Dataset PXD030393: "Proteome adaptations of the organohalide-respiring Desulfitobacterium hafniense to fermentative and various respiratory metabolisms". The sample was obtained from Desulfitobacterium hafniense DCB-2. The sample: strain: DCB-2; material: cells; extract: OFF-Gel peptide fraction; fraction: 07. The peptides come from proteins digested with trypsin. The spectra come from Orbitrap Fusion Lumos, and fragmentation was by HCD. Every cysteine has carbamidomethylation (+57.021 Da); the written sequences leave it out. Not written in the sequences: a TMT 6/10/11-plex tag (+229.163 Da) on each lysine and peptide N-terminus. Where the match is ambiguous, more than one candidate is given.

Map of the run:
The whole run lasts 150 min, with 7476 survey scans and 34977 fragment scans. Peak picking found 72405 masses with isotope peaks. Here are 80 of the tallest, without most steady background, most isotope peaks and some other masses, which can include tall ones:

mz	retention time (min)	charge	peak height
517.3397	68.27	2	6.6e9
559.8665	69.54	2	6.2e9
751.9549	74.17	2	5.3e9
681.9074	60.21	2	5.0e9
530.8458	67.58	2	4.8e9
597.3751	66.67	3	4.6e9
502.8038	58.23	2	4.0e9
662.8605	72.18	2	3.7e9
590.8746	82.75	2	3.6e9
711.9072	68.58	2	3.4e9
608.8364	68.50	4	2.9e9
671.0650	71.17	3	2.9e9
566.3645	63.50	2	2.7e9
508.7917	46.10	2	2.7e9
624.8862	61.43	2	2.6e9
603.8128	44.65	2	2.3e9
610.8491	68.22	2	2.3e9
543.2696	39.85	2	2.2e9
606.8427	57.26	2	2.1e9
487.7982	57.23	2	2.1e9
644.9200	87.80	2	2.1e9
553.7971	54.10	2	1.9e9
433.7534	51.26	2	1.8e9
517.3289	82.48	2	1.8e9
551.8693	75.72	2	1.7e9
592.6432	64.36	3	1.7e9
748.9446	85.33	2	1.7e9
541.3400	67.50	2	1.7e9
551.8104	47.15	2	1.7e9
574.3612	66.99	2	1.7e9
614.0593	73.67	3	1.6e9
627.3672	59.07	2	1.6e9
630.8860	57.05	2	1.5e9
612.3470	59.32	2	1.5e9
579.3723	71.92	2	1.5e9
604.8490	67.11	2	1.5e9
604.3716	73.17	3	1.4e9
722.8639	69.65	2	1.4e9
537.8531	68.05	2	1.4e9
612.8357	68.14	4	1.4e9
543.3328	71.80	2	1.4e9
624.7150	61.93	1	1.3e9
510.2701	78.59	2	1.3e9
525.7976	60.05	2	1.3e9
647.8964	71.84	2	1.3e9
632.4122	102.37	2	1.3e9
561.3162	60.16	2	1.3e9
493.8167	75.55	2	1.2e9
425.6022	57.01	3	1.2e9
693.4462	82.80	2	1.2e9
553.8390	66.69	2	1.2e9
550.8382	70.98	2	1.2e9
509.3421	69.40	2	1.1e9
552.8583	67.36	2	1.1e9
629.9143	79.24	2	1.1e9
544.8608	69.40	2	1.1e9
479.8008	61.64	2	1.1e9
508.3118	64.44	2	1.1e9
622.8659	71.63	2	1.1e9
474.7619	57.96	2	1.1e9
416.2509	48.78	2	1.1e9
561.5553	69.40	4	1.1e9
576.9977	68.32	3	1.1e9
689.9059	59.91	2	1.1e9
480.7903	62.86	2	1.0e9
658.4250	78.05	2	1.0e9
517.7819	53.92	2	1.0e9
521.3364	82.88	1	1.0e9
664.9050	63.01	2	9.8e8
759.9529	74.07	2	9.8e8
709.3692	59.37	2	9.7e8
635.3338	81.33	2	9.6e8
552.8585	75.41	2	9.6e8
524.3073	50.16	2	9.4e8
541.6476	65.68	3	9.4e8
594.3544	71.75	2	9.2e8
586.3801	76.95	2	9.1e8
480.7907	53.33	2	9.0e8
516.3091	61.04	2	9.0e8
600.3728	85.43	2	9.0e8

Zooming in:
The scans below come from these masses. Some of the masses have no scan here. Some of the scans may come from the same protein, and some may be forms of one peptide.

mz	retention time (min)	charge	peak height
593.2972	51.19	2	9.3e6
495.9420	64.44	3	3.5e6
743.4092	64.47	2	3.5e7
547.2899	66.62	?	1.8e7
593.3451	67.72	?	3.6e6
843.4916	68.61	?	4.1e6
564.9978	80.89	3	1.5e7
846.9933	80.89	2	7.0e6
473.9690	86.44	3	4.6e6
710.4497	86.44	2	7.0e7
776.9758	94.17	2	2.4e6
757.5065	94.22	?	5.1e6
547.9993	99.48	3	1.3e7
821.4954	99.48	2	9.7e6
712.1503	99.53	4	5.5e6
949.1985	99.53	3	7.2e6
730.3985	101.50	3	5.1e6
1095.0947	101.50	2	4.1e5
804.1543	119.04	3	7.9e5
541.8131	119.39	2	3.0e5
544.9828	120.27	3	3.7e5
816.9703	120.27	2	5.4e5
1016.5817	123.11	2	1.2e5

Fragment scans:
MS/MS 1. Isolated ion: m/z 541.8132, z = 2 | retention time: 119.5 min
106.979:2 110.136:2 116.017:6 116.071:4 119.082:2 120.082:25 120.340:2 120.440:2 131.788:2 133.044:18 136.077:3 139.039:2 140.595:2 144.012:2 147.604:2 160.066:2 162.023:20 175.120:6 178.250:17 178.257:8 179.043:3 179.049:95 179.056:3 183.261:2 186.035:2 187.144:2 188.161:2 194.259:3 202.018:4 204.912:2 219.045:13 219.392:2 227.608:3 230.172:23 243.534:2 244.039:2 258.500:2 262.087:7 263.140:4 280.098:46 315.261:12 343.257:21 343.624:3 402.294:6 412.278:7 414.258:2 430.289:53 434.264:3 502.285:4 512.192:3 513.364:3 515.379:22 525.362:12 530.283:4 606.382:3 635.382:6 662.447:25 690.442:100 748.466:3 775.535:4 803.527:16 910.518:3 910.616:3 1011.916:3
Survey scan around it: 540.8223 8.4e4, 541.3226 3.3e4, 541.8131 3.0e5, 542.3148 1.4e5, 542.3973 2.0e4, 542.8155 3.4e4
Peak annotations:
immonium F 120.082
immonium C(cam) 133.044
y1 179.049
whole tag 230.172
y2-H2O 262.087
y2 280.098
a1 315.261
b1 343.257
a2 402.294
b2-H2O 412.278
b2 430.289
a3 515.379
b3-H2O 525.362
a4 662.447
b4 690.442
a5 775.535
b5 803.527
Candidate peptides:
* ISLFITC (95%)
From: Cysteine-rich domain-containing protein (Dhaf_3259, B8G1M5)

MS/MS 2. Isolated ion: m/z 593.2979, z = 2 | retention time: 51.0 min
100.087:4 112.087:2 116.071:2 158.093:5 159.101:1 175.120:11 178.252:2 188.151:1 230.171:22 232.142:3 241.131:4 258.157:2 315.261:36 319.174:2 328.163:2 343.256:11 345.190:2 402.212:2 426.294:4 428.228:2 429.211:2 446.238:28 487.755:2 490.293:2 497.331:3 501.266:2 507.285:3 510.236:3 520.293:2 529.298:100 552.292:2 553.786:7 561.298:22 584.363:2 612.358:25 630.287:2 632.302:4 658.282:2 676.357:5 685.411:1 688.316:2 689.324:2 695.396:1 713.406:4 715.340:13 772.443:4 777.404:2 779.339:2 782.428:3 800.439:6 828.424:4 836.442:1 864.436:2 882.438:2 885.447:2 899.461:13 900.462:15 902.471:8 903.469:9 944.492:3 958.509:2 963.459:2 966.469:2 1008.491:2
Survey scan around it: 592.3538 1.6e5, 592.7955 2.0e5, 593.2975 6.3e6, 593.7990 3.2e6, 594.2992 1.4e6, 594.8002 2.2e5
Peak annotations: -
Candidate peptides: unknown

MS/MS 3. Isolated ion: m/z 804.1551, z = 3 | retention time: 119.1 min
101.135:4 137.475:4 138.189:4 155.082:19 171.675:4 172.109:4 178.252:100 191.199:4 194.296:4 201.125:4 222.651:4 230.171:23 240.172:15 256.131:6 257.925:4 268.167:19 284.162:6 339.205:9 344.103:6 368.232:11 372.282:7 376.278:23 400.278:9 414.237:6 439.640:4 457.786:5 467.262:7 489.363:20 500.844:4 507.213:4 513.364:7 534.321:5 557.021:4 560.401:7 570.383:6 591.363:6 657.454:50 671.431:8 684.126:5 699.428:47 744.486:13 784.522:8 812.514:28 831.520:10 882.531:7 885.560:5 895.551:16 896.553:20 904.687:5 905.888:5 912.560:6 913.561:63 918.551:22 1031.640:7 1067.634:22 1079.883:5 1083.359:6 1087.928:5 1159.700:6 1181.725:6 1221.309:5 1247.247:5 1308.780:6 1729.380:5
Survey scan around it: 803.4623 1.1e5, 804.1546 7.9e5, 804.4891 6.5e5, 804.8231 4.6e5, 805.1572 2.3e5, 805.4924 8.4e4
Peak annotations:
internal PG 155.082
internal IS 201.125
whole tag 230.171
internal TPG 256.131
internal PGI 268.167
internal PGIA 339.205
a2 372.282
y1 376.278
b2 400.278
internal PGIAGA 467.262
y2 489.363
b3 513.364
y3 560.401
b4 570.383
y4 657.454
a5 671.431
b5 699.428
y5 744.486
a6 784.522
b6 812.514
y6 831.520
b7-H2O 895.551
b7 913.561
y7 918.551
y8 1031.640
b9 1067.634
y10 1159.700
b12 1308.780
Candidate peptides:
* GLLGEITPGIAGAISSSPALK (99%)
From: DUF3842 family protein (Dhaf_3632, B8FQW2)

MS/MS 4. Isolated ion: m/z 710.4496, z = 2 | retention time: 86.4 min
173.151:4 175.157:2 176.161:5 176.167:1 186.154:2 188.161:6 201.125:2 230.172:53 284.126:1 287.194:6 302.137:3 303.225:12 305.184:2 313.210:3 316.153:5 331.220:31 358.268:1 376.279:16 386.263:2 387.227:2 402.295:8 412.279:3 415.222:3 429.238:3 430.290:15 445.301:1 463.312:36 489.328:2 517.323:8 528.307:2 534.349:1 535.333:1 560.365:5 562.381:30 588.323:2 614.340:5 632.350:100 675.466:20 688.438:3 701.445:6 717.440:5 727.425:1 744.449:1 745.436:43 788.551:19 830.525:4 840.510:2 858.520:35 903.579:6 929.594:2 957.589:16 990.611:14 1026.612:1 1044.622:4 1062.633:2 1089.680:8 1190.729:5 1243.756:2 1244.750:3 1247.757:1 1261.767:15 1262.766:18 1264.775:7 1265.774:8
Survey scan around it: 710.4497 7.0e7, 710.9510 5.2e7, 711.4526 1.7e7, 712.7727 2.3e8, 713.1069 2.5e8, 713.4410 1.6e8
Peak annotations:
whole tag 230.172
internal VSD-H2O 284.126
internal VSD 302.137
a1 303.225
internal SDI 316.153
b1 331.220
y1-H2O 358.268
y1 376.279
y5-NH3++ 386.263
a2 402.295
b2-H2O 412.279
internal VSDI 415.222
internal SDII 429.238
b2 430.290
y2-H2O 445.301
y2 463.312
a3 489.328
b3 517.323
y3 562.381
b4-H2O 614.340
b4 632.350
y4 675.466
precursor-H2O++ 701.445
a5 717.440
b5-H2O 727.425
b5 745.436
y5 788.551
a6 830.525
b6-H2O 840.510
b6 858.520
y6 903.579
a7 929.594
b7 957.589
y7 990.611
b8-H2O 1026.612
b8 1044.622
y8 1089.680
Candidate peptides:
* TVSDIIVSK (99%)
From: Binding-protein-dependent transport systems inner membrane component (Dhaf_3020, B8FZY2)

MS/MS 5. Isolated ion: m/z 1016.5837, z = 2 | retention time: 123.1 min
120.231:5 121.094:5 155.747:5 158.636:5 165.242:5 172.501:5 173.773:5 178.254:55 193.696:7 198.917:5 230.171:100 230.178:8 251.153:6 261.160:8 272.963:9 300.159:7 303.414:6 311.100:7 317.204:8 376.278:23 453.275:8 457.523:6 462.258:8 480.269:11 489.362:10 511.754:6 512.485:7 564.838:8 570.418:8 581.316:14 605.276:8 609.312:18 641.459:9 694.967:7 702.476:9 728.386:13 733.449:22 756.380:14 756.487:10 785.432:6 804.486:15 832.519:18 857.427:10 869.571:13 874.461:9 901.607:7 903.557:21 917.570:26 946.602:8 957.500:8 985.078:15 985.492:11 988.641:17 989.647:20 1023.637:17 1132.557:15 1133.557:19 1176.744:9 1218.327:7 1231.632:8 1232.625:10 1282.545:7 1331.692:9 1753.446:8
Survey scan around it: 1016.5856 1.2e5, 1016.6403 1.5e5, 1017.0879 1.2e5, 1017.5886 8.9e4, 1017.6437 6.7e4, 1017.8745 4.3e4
Peak annotations:
whole tag 230.171
b1 317.204
y1 376.278
b2-H2O 462.258
b2 480.269
y2 489.362
y3-H2O 570.418
a3 581.316
b3 609.312
y4 702.476
a4 728.386
b4 756.380
b5 857.427
a6 957.500
b6 985.492
b7 1132.557
b7 isotope 1133.557
b8 1231.632
b8 isotope 1232.625
Candidate peptides:
* SYEFTQFVVNVLK (99%)
From: Cysteine-rich domain-containing protein (Dhaf_3259, B8G1M5)

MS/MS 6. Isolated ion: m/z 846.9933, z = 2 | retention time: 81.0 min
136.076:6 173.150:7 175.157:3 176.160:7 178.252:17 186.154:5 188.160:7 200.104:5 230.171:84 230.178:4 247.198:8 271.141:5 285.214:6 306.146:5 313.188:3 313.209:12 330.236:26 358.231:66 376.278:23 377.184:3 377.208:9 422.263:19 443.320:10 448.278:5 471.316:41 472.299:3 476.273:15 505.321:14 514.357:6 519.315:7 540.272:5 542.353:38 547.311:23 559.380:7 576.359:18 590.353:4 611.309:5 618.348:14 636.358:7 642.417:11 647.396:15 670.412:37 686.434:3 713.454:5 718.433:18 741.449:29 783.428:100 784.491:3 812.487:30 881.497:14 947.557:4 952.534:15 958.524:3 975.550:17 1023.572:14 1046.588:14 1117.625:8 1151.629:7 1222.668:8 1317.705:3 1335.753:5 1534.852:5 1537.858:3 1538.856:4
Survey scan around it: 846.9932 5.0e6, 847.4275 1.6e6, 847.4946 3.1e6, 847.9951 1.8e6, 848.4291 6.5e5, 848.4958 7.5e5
Peak annotations:
immonium Y 136.076
internal AQ 200.104
whole tag 230.171
internal AQA 271.141
internal AAY 306.146
internal LAQ 313.188
a1 330.236
b1 358.231
y1 376.278
internal AAYA 377.184
a2 443.320
b2 471.316
y2 505.321
a3 514.357
b3 542.353
y3 576.359
a4 642.417
y4 647.396
b4 670.412
a5 713.454
y5 718.433
b5 741.449
a6 784.491
b6 812.487
y6 881.497
a7 947.557
y7 952.534
b7-NH3 958.524
b7 975.550
y8 1023.572
b8 1046.588
b9 1117.625
y9 1151.629
y10 1222.668
b11 1317.705
y11 1335.753
Candidate peptides:
* QLAQAAYAAAEK (99%)
From: FMN-binding domain protein (Dhaf_3775, B8FRN1)

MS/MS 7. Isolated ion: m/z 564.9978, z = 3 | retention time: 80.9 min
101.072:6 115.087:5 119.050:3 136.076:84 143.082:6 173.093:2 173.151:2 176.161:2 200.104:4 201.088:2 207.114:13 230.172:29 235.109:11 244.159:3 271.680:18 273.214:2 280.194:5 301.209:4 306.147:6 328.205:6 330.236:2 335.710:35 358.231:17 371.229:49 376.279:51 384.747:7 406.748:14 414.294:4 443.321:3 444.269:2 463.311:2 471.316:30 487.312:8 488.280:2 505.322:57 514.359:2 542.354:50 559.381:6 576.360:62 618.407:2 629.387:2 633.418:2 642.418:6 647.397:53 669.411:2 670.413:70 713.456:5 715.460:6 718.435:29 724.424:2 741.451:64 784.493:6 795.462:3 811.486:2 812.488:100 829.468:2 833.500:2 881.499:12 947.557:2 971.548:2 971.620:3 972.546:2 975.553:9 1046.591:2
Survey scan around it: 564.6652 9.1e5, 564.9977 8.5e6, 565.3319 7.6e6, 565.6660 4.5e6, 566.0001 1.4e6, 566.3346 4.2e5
The same neutral mass as scan 6, in a different charge state and at about the same time. Recurring here: that scan's b7, b8, y1, y2, y3, y4, y5 and y6.
Peak annotations:
immonium Q 101.072
internal AA-CO 115.087
immonium Y 136.076
internal AA 143.082
internal AE-CO 173.093
internal AQ 200.104
internal AE 201.088
internal AY-CO 207.114
whole tag 230.172
internal AY 235.109
y2-H2O++ 244.159
internal AAY 306.147
a1 330.236
b1 358.231
y1 376.279
a2 443.321
b2 471.316
y2-H2O 487.312
y2 505.322
a3 514.359
b3 542.354
y3 576.360
y4-H2O 629.387
a4 642.418
y4 647.397
b4 670.413
a5 713.456
y5 718.435
b5-NH3 724.424
b5 741.451
a6 784.493
b6-NH3 795.462
b6 812.488
y6 881.499
a7 947.557
b7 975.553
b8 1046.591
Candidate peptides:
* QLAQAAYAAAEK (99%)
From: FMN-binding domain protein (Dhaf_3775, B8FRN1)

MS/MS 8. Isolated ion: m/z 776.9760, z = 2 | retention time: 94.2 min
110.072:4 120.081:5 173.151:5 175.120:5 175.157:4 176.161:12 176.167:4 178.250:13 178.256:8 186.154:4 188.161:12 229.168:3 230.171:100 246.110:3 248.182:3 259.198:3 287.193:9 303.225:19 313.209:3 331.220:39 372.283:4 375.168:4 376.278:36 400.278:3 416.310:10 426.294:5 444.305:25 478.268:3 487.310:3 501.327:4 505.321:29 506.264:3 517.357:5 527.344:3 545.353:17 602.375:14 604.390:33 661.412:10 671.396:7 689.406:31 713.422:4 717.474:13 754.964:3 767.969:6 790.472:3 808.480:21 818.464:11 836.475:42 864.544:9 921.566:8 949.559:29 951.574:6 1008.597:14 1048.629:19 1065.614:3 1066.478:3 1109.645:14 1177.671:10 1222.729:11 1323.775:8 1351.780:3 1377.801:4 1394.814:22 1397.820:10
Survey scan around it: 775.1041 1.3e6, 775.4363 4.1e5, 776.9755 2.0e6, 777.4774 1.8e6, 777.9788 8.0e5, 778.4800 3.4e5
Peak annotations:
immonium F 120.081
whole tag 230.171
internal TGS 246.110
a1 303.225
b1 331.220
y1 376.278
a2 416.310
b2-H2O 426.294
b2 444.305
y2-H2O 487.310
y2 505.321
a3 517.357
b3-H2O 527.344
b3 545.353
b4 602.375
y3 604.390
a5 661.412
b5-H2O 671.396
b5 689.406
y4 717.474
precursor-H2O++ 767.969
a6 808.480
b6-H2O 818.464
b6 836.475
y5 864.544
a7 921.566
b7 949.559
y6 951.574
y7 1008.597
b8 1048.629
y8 1109.645
b9 1177.671
y9 1222.729
Candidate peptides:
* TLTGSFIVEK (99%)
From: Binding-protein-dependent transport systems inner membrane component (Dhaf_3020, B8FZY2)

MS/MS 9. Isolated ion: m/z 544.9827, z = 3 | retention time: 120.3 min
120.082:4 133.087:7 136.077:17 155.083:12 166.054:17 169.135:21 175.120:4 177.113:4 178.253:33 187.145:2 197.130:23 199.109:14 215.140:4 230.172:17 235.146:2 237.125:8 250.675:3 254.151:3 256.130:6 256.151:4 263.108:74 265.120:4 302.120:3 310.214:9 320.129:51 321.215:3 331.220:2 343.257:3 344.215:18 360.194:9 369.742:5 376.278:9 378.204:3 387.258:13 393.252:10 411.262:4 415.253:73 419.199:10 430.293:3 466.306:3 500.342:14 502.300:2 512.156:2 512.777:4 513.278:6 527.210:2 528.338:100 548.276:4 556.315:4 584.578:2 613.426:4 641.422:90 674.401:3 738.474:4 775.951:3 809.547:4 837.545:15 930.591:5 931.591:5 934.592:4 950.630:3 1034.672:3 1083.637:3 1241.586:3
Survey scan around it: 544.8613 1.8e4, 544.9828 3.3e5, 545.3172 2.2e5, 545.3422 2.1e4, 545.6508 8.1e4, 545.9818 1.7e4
Peak annotations:
immonium Y 136.077
internal GP 155.083
y1 166.054
internal PV-CO 169.135
internal IT-CO 187.145
internal PV 197.130
y2-CH4SO 199.109
internal IT 215.140
whole tag 230.172
internal TY-CO 237.125
internal VGP 254.151
y3-CH4SO 256.130
y2 263.108
internal TY 265.120
y3-H2O 302.120
internal LPV 310.214
y3 320.129
b1 344.215
internal ITY-H2O 360.194
internal ITY 378.204
a2 387.258
internal PVIT 411.262
b2 415.253
y4 419.199
a3 500.342
b3 528.338
a4 613.426
b4 641.422
b5 738.474
a6 809.547
b6 837.545
b7 950.630
Candidate peptides:
* NAILPVITYVGPM[+15.9949] (98%)
From: Binding-protein-dependent transport systems inner membrane component (Dhaf_3020, B8FZY2)

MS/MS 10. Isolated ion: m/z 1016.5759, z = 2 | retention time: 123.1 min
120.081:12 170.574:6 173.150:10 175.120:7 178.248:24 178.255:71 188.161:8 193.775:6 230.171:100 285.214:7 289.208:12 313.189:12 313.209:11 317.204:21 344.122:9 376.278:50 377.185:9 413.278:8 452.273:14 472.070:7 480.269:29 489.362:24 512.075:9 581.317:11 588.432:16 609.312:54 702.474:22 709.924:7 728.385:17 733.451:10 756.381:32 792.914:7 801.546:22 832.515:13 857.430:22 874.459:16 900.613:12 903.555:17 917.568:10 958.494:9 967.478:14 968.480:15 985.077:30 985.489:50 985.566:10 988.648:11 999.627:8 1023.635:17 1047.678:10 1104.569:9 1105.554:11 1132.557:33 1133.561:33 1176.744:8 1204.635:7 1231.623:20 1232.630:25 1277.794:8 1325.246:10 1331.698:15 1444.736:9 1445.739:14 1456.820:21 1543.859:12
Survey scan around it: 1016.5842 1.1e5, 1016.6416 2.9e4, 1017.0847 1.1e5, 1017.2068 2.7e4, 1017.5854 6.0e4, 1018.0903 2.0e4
The same precursor as scan 5 and at about the same time. Recurring here: that scan's b4, b5, b6, b7, b8, y1, y2 and y4.
Peak annotations:
immonium F 120.081
whole tag 230.171
a1 289.208
internal VVN 313.189
b1 317.204
y1 376.278
internal FTQ 377.185
a2 452.273
b2 480.269
y2 489.362
a3 581.317
y3 588.432
b3 609.312
y4 702.474
a4 728.385
b4 756.381
y5 801.546
b5 857.430
y6 900.613
b6-H2O 967.478
b6-H2O isotope 968.480
b6 985.489
y7 1047.678
a7 1104.569
b7 1132.557
b7 isotope 1133.561
b8 1231.623
b8 isotope 1232.630
b10 1444.736
b10 isotope 1445.739
Candidate peptides:
* SYEFTQFVVNVLK (90%)
From: Cysteine-rich domain-containing protein (Dhaf_3259, B8G1M5)

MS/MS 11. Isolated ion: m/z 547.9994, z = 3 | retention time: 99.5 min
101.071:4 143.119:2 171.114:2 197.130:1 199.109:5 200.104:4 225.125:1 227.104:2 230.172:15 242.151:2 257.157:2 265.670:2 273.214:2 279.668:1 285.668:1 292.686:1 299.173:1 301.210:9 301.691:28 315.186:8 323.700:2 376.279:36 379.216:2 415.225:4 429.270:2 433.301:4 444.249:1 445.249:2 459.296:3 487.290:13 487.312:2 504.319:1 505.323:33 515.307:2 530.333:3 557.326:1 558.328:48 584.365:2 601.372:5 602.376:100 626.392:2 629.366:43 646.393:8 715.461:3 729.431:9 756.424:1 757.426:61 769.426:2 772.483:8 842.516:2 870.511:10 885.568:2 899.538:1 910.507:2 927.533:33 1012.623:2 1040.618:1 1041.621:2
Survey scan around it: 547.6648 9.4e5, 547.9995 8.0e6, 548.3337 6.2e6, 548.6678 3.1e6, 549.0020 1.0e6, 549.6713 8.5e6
Peak annotations:
immonium Q 101.071
internal LG-CO 143.119
internal LG 171.114
internal PE-CO 199.109
internal AQ 200.104
internal PE 227.104
whole tag 230.172
internal QL 242.151
a1 273.214
y3-H2O++ 292.686
internal QLG 299.173
b1 301.210
y3++ 301.691
y1 376.279
a2 459.296
b2 487.290
y2-H2O 487.312
y2 505.323
a3 530.333
b3 558.328
y3-H2O 584.365
a4 601.372
y3 602.376
b4 629.366
y4 715.461
a5 729.431
b5 757.426
y5 772.483
a6 842.516
b6 870.511
y6 885.568
a7 899.538
b7-NH3 910.507
b7 927.533
a8 1012.623
b8 1040.618
b8 isotope 1041.621
Candidate peptides:
* AWAAQLGLPEK (99%)
From: NH(3)-dependent NAD(+) synthetase (nadE, B8FWX5)

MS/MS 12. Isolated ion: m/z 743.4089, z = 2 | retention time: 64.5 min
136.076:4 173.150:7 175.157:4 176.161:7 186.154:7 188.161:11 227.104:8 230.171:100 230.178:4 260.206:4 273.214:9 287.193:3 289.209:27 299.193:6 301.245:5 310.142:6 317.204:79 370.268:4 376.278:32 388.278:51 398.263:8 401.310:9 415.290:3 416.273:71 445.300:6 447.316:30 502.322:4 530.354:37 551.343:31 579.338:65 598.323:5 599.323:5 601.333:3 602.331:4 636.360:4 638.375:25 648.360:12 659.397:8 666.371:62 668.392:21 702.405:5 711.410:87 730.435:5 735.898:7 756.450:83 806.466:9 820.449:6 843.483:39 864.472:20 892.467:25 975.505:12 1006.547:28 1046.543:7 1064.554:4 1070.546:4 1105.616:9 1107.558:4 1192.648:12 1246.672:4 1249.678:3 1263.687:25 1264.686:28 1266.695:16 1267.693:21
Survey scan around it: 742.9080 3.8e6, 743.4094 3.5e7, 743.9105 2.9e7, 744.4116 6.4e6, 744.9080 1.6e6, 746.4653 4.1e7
Peak annotations:
immonium Y 136.076
internal PE 227.104
whole tag 230.171
a1 289.209
b1 317.204
y1 376.278
a2 388.278
b2-H2O 398.263
b2 416.273
y2 447.316
y3-CH4SO 530.354
a3 551.343
b3 579.338
a4 638.375
b4-H2O 648.360
y4-CH4SO 659.397
b4 666.371
precursor-CH4SO++ 711.410
y5-CH4SO 756.450
y5 820.449
y6-CH4SO 843.483
a6 864.472
b6 892.467
b7-CH4SO 975.505
y7-CH4SO 1006.547
b8-CH4SO 1046.543
y7 1070.546
y8-CH4SO 1105.616
Candidate peptides:
* SVYSPEM[+15.9949]AK (99%)
From: pyridoxal kinase (Dhaf_2653, B8FW67)

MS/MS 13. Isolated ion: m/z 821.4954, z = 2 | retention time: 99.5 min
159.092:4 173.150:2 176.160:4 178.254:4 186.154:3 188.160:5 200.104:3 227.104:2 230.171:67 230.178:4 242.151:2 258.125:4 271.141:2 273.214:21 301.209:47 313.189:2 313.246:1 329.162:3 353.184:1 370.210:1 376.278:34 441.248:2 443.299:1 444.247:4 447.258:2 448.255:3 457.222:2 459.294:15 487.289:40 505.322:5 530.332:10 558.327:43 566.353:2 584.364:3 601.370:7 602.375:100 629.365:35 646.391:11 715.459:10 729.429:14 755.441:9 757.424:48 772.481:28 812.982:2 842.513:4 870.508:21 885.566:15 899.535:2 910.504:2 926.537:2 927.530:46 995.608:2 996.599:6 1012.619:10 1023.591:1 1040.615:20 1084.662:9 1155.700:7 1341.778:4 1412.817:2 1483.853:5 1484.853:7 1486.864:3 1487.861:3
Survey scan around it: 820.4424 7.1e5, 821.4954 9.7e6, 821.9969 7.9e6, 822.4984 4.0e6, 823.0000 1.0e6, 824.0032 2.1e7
The same neutral mass as scan 11, at another charge and at about the same time. Shared peaks include scan 11's b7, b8, y1, y2, y3, y4, y5 and y6.
Peak annotations:
immonium W 159.092
internal AQ 200.104
internal PE 227.104
whole tag 230.171
internal QL 242.151
internal WA 258.125
internal AAQ 271.141
a1 273.214
b1 301.209
internal AQL 313.189
internal WAA 329.162
internal AQLG 370.210
y1 376.278
internal WAAQ 457.222
a2 459.294
b2 487.289
y2 505.322
a3 530.332
b3 558.327
y3-H2O 584.364
a4 601.370
y3 602.375
b4 629.365
y4 715.459
a5 729.429
b5 757.424
y5 772.481
precursor-NH3++ 812.982
a6 842.513
b6 870.508
y6 885.566
a7 899.535
b7-NH3 910.504
b7 927.530
y7-H2O 995.608
y7-NH3 996.599
a8 1012.619
b8-NH3 1023.591
b8 1040.615
y8 1084.662
y9 1155.700
y10 1341.778
Candidate peptides:
* AWAAQLGLPEK (99%)
From: NH(3)-dependent NAD(+) synthetase (nadE, B8FWX5)

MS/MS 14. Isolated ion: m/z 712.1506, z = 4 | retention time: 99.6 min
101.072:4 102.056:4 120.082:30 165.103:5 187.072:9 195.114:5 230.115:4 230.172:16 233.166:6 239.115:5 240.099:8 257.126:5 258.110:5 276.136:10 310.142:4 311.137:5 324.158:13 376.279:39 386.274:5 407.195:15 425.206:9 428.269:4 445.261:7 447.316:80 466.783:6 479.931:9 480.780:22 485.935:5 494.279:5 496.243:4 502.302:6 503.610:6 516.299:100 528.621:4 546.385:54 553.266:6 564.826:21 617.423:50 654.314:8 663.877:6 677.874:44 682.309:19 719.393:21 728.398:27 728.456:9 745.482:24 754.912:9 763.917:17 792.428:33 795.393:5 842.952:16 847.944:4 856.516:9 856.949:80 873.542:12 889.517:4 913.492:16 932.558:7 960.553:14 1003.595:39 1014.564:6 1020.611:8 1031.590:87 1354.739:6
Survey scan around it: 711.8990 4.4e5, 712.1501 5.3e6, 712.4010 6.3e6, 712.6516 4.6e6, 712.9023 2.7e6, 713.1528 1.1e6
Peak annotations:
immonium Q 101.072
immonium E 102.056
immonium F 120.082
internal GE 187.072
internal PP 195.114
internal TAG 230.115
whole tag 230.172
internal AGE-H2O 240.099
internal QQ 257.126
internal AGE 258.110
internal FQ 276.136
internal PPE 324.158
y1 376.279
b1 386.274
internal SFAT 407.195
internal PPET 425.206
b6++ 445.261
y2 447.316
b7++ 480.780
internal PPETA 496.243
b8++ 516.299
y3 546.385
internal PPETAG 553.266
b9++ 564.826
y4 617.423
b11++ 677.874
b12-H2O++ 719.393
b12++ 728.398
y5-NH3 728.456
y5 745.482
b13-H2O++ 754.912
b13++ 763.917
b14++ 792.428
b15-H2O++ 847.944
y6-NH3 856.516
b15++ 856.949
y6 873.542
b6 889.517
b16++ 913.492
a7 932.558
b7 960.553
a8 1003.595
b8-NH3 1014.564
y7 1020.611
b8 1031.590
b11 1354.739
Candidate peptides:
* RPSFATAAPPETAGELFQQAVAK (99%)
From: D-aminoacyl-tRNA deacylase (dtd, B8FQT8)

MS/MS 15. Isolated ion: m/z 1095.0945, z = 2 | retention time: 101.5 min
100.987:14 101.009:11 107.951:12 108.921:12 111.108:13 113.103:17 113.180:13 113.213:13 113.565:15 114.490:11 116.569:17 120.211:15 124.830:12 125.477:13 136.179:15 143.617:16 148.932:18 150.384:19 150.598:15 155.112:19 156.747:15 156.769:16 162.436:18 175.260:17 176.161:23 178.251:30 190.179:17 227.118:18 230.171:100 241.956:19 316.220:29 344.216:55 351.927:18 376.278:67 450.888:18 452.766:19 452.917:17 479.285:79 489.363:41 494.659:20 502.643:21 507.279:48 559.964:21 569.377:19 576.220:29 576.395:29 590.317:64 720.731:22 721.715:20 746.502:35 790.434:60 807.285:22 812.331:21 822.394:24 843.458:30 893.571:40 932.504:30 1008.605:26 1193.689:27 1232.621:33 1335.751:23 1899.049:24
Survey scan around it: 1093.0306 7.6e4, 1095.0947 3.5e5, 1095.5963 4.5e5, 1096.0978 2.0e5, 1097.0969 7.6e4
Peak annotations:
whole tag 230.171
a1 316.220
b1 344.216
y1 376.278
a2 479.285
y2 489.363
b2 507.279
y3 576.395
b3-CH4SO 590.317
y5 746.502
b5-CH4SO 790.434
y6 893.571
b7-CH4SO 932.504
y7 1008.605
y9 1193.689
b10-CH4SO 1232.621
y11 1335.751
Candidate peptides:
* NYM[+15.9949]LSAAQGDFGLSLK (99%)
From: Binding-protein-dependent transport systems inner membrane component (Dhaf_3020, B8FZY2)

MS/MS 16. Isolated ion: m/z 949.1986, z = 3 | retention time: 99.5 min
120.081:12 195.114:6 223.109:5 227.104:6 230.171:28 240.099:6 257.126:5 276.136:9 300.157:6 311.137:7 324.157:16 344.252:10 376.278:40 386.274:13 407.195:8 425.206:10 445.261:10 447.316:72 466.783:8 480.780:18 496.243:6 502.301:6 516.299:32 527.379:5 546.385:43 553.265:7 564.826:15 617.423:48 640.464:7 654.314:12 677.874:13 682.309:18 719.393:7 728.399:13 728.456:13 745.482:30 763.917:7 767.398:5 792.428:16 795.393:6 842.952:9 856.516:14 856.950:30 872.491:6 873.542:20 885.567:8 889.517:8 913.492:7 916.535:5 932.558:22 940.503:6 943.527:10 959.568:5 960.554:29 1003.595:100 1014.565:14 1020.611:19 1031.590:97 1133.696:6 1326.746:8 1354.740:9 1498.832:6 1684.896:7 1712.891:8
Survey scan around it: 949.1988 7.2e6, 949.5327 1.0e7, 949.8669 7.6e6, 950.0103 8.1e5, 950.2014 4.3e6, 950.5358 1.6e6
The same neutral mass as scan 14, in a different charge state and at about the same time. Shared peaks include scan 14's b16++, y1, y2, y3, y4, y5, y6 and y7.
Peak annotations:
immonium F 120.081
internal PP 195.114
internal PE 227.104
whole tag 230.171
internal QQ 257.126
internal FQ 276.136
internal GEL 300.157
internal PPE 324.157
y1 376.278
b1 386.274
internal SFAT 407.195
internal PPET 425.206
b6++ 445.261
y2 447.316
b7++ 480.780
internal PPETA 496.243
y7-NH3++ 502.301
b8++ 516.299
y3 546.385
internal PPETAG 553.265
b9++ 564.826
y4 617.423
b11++ 677.874
b12-H2O++ 719.393
b12++ 728.399
y5-NH3 728.456
y5 745.482
b13++ 763.917
b14++ 792.428
y6-NH3 856.516
b15++ 856.950
b6-NH3 872.491
y6 873.542
b6 889.517
b16++ 913.492
a7 932.558
y16++ 943.527
b7 960.554
a8 1003.595
b8-NH3 1014.565
y7 1020.611
b8 1031.590
y8 1133.696
a11 1326.746
b11 1354.740
a15 1684.896
b15 1712.891
Candidate peptides:
* RPSFATAAPPETAGELFQQAVAK (99%)
From: D-aminoacyl-tRNA deacylase (dtd, B8FQT8)

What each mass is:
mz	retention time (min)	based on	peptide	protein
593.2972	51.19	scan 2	unknown	-
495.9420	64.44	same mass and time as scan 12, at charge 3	SVYSPEM[+15.9949]AK	pyridoxal kinase (B8FW67)
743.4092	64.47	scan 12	SVYSPEM[+15.9949]AK	pyridoxal kinase (B8FW67)
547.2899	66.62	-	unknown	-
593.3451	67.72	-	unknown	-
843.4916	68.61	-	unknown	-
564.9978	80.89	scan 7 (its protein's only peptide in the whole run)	QLAQAAYAAAEK	FMN-binding domain protein (B8FRN1) (rests on one peptide)
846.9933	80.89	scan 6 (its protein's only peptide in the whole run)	QLAQAAYAAAEK	FMN-binding domain protein (B8FRN1) (rests on one peptide)
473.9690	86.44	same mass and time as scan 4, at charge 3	TVSDIIVSK	Binding-protein-dependent transport systems inner membrane component (B8FZY2)
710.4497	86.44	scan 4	TVSDIIVSK	Binding-protein-dependent transport systems inner membrane component (B8FZY2)
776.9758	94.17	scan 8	TLTGSFIVEK	Binding-protein-dependent transport systems inner membrane component (B8FZY2)
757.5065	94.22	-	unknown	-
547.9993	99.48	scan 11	AWAAQLGLPEK	nadE
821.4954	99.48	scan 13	AWAAQLGLPEK	nadE
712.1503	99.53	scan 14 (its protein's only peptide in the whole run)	RPSFATAAPPETAGELFQQAVAK	dtd (rests on one peptide)
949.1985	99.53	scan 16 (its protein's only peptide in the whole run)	RPSFATAAPPETAGELFQQAVAK	dtd (rests on one peptide)
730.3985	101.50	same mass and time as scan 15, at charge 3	NYM[+15.9949]LSAAQGDFGLSLK	Binding-protein-dependent transport systems inner membrane component (B8FZY2)
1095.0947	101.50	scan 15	NYM[+15.9949]LSAAQGDFGLSLK	Binding-protein-dependent transport systems inner membrane component (B8FZY2)
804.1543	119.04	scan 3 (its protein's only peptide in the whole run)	GLLGEITPGIAGAISSSPALK	DUF3842 family protein (B8FQW2) (rests on one peptide)
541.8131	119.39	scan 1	ISLFITC	Cysteine-rich domain-containing protein (B8G1M5)
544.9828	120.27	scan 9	NAILPVITYVGPM[+15.9949]	Binding-protein-dependent transport systems inner membrane component (B8FZY2)
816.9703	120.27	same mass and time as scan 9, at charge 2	NAILPVITYVGPM[+15.9949]	Binding-protein-dependent transport systems inner membrane component (B8FZY2)
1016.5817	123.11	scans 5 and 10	SYEFTQFVVNVLK	Cysteine-rich domain-containing protein (B8G1M5)

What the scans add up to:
- Scans 1, 5 and 10: 2 peptides of Cysteine-rich domain-containing protein (Dhaf_3259, B8G1M5). These scans cover residues 3-9 and 108-120 of its 240 residues.
- Scans 4, 8, 9 and 15: 4 peptides of Binding-protein-dependent transport systems inner membrane component (Dhaf_3020, B8FZY2). These scans cover residues 65-80, 85-93, 225-237 and 241-250 of its 305 residues.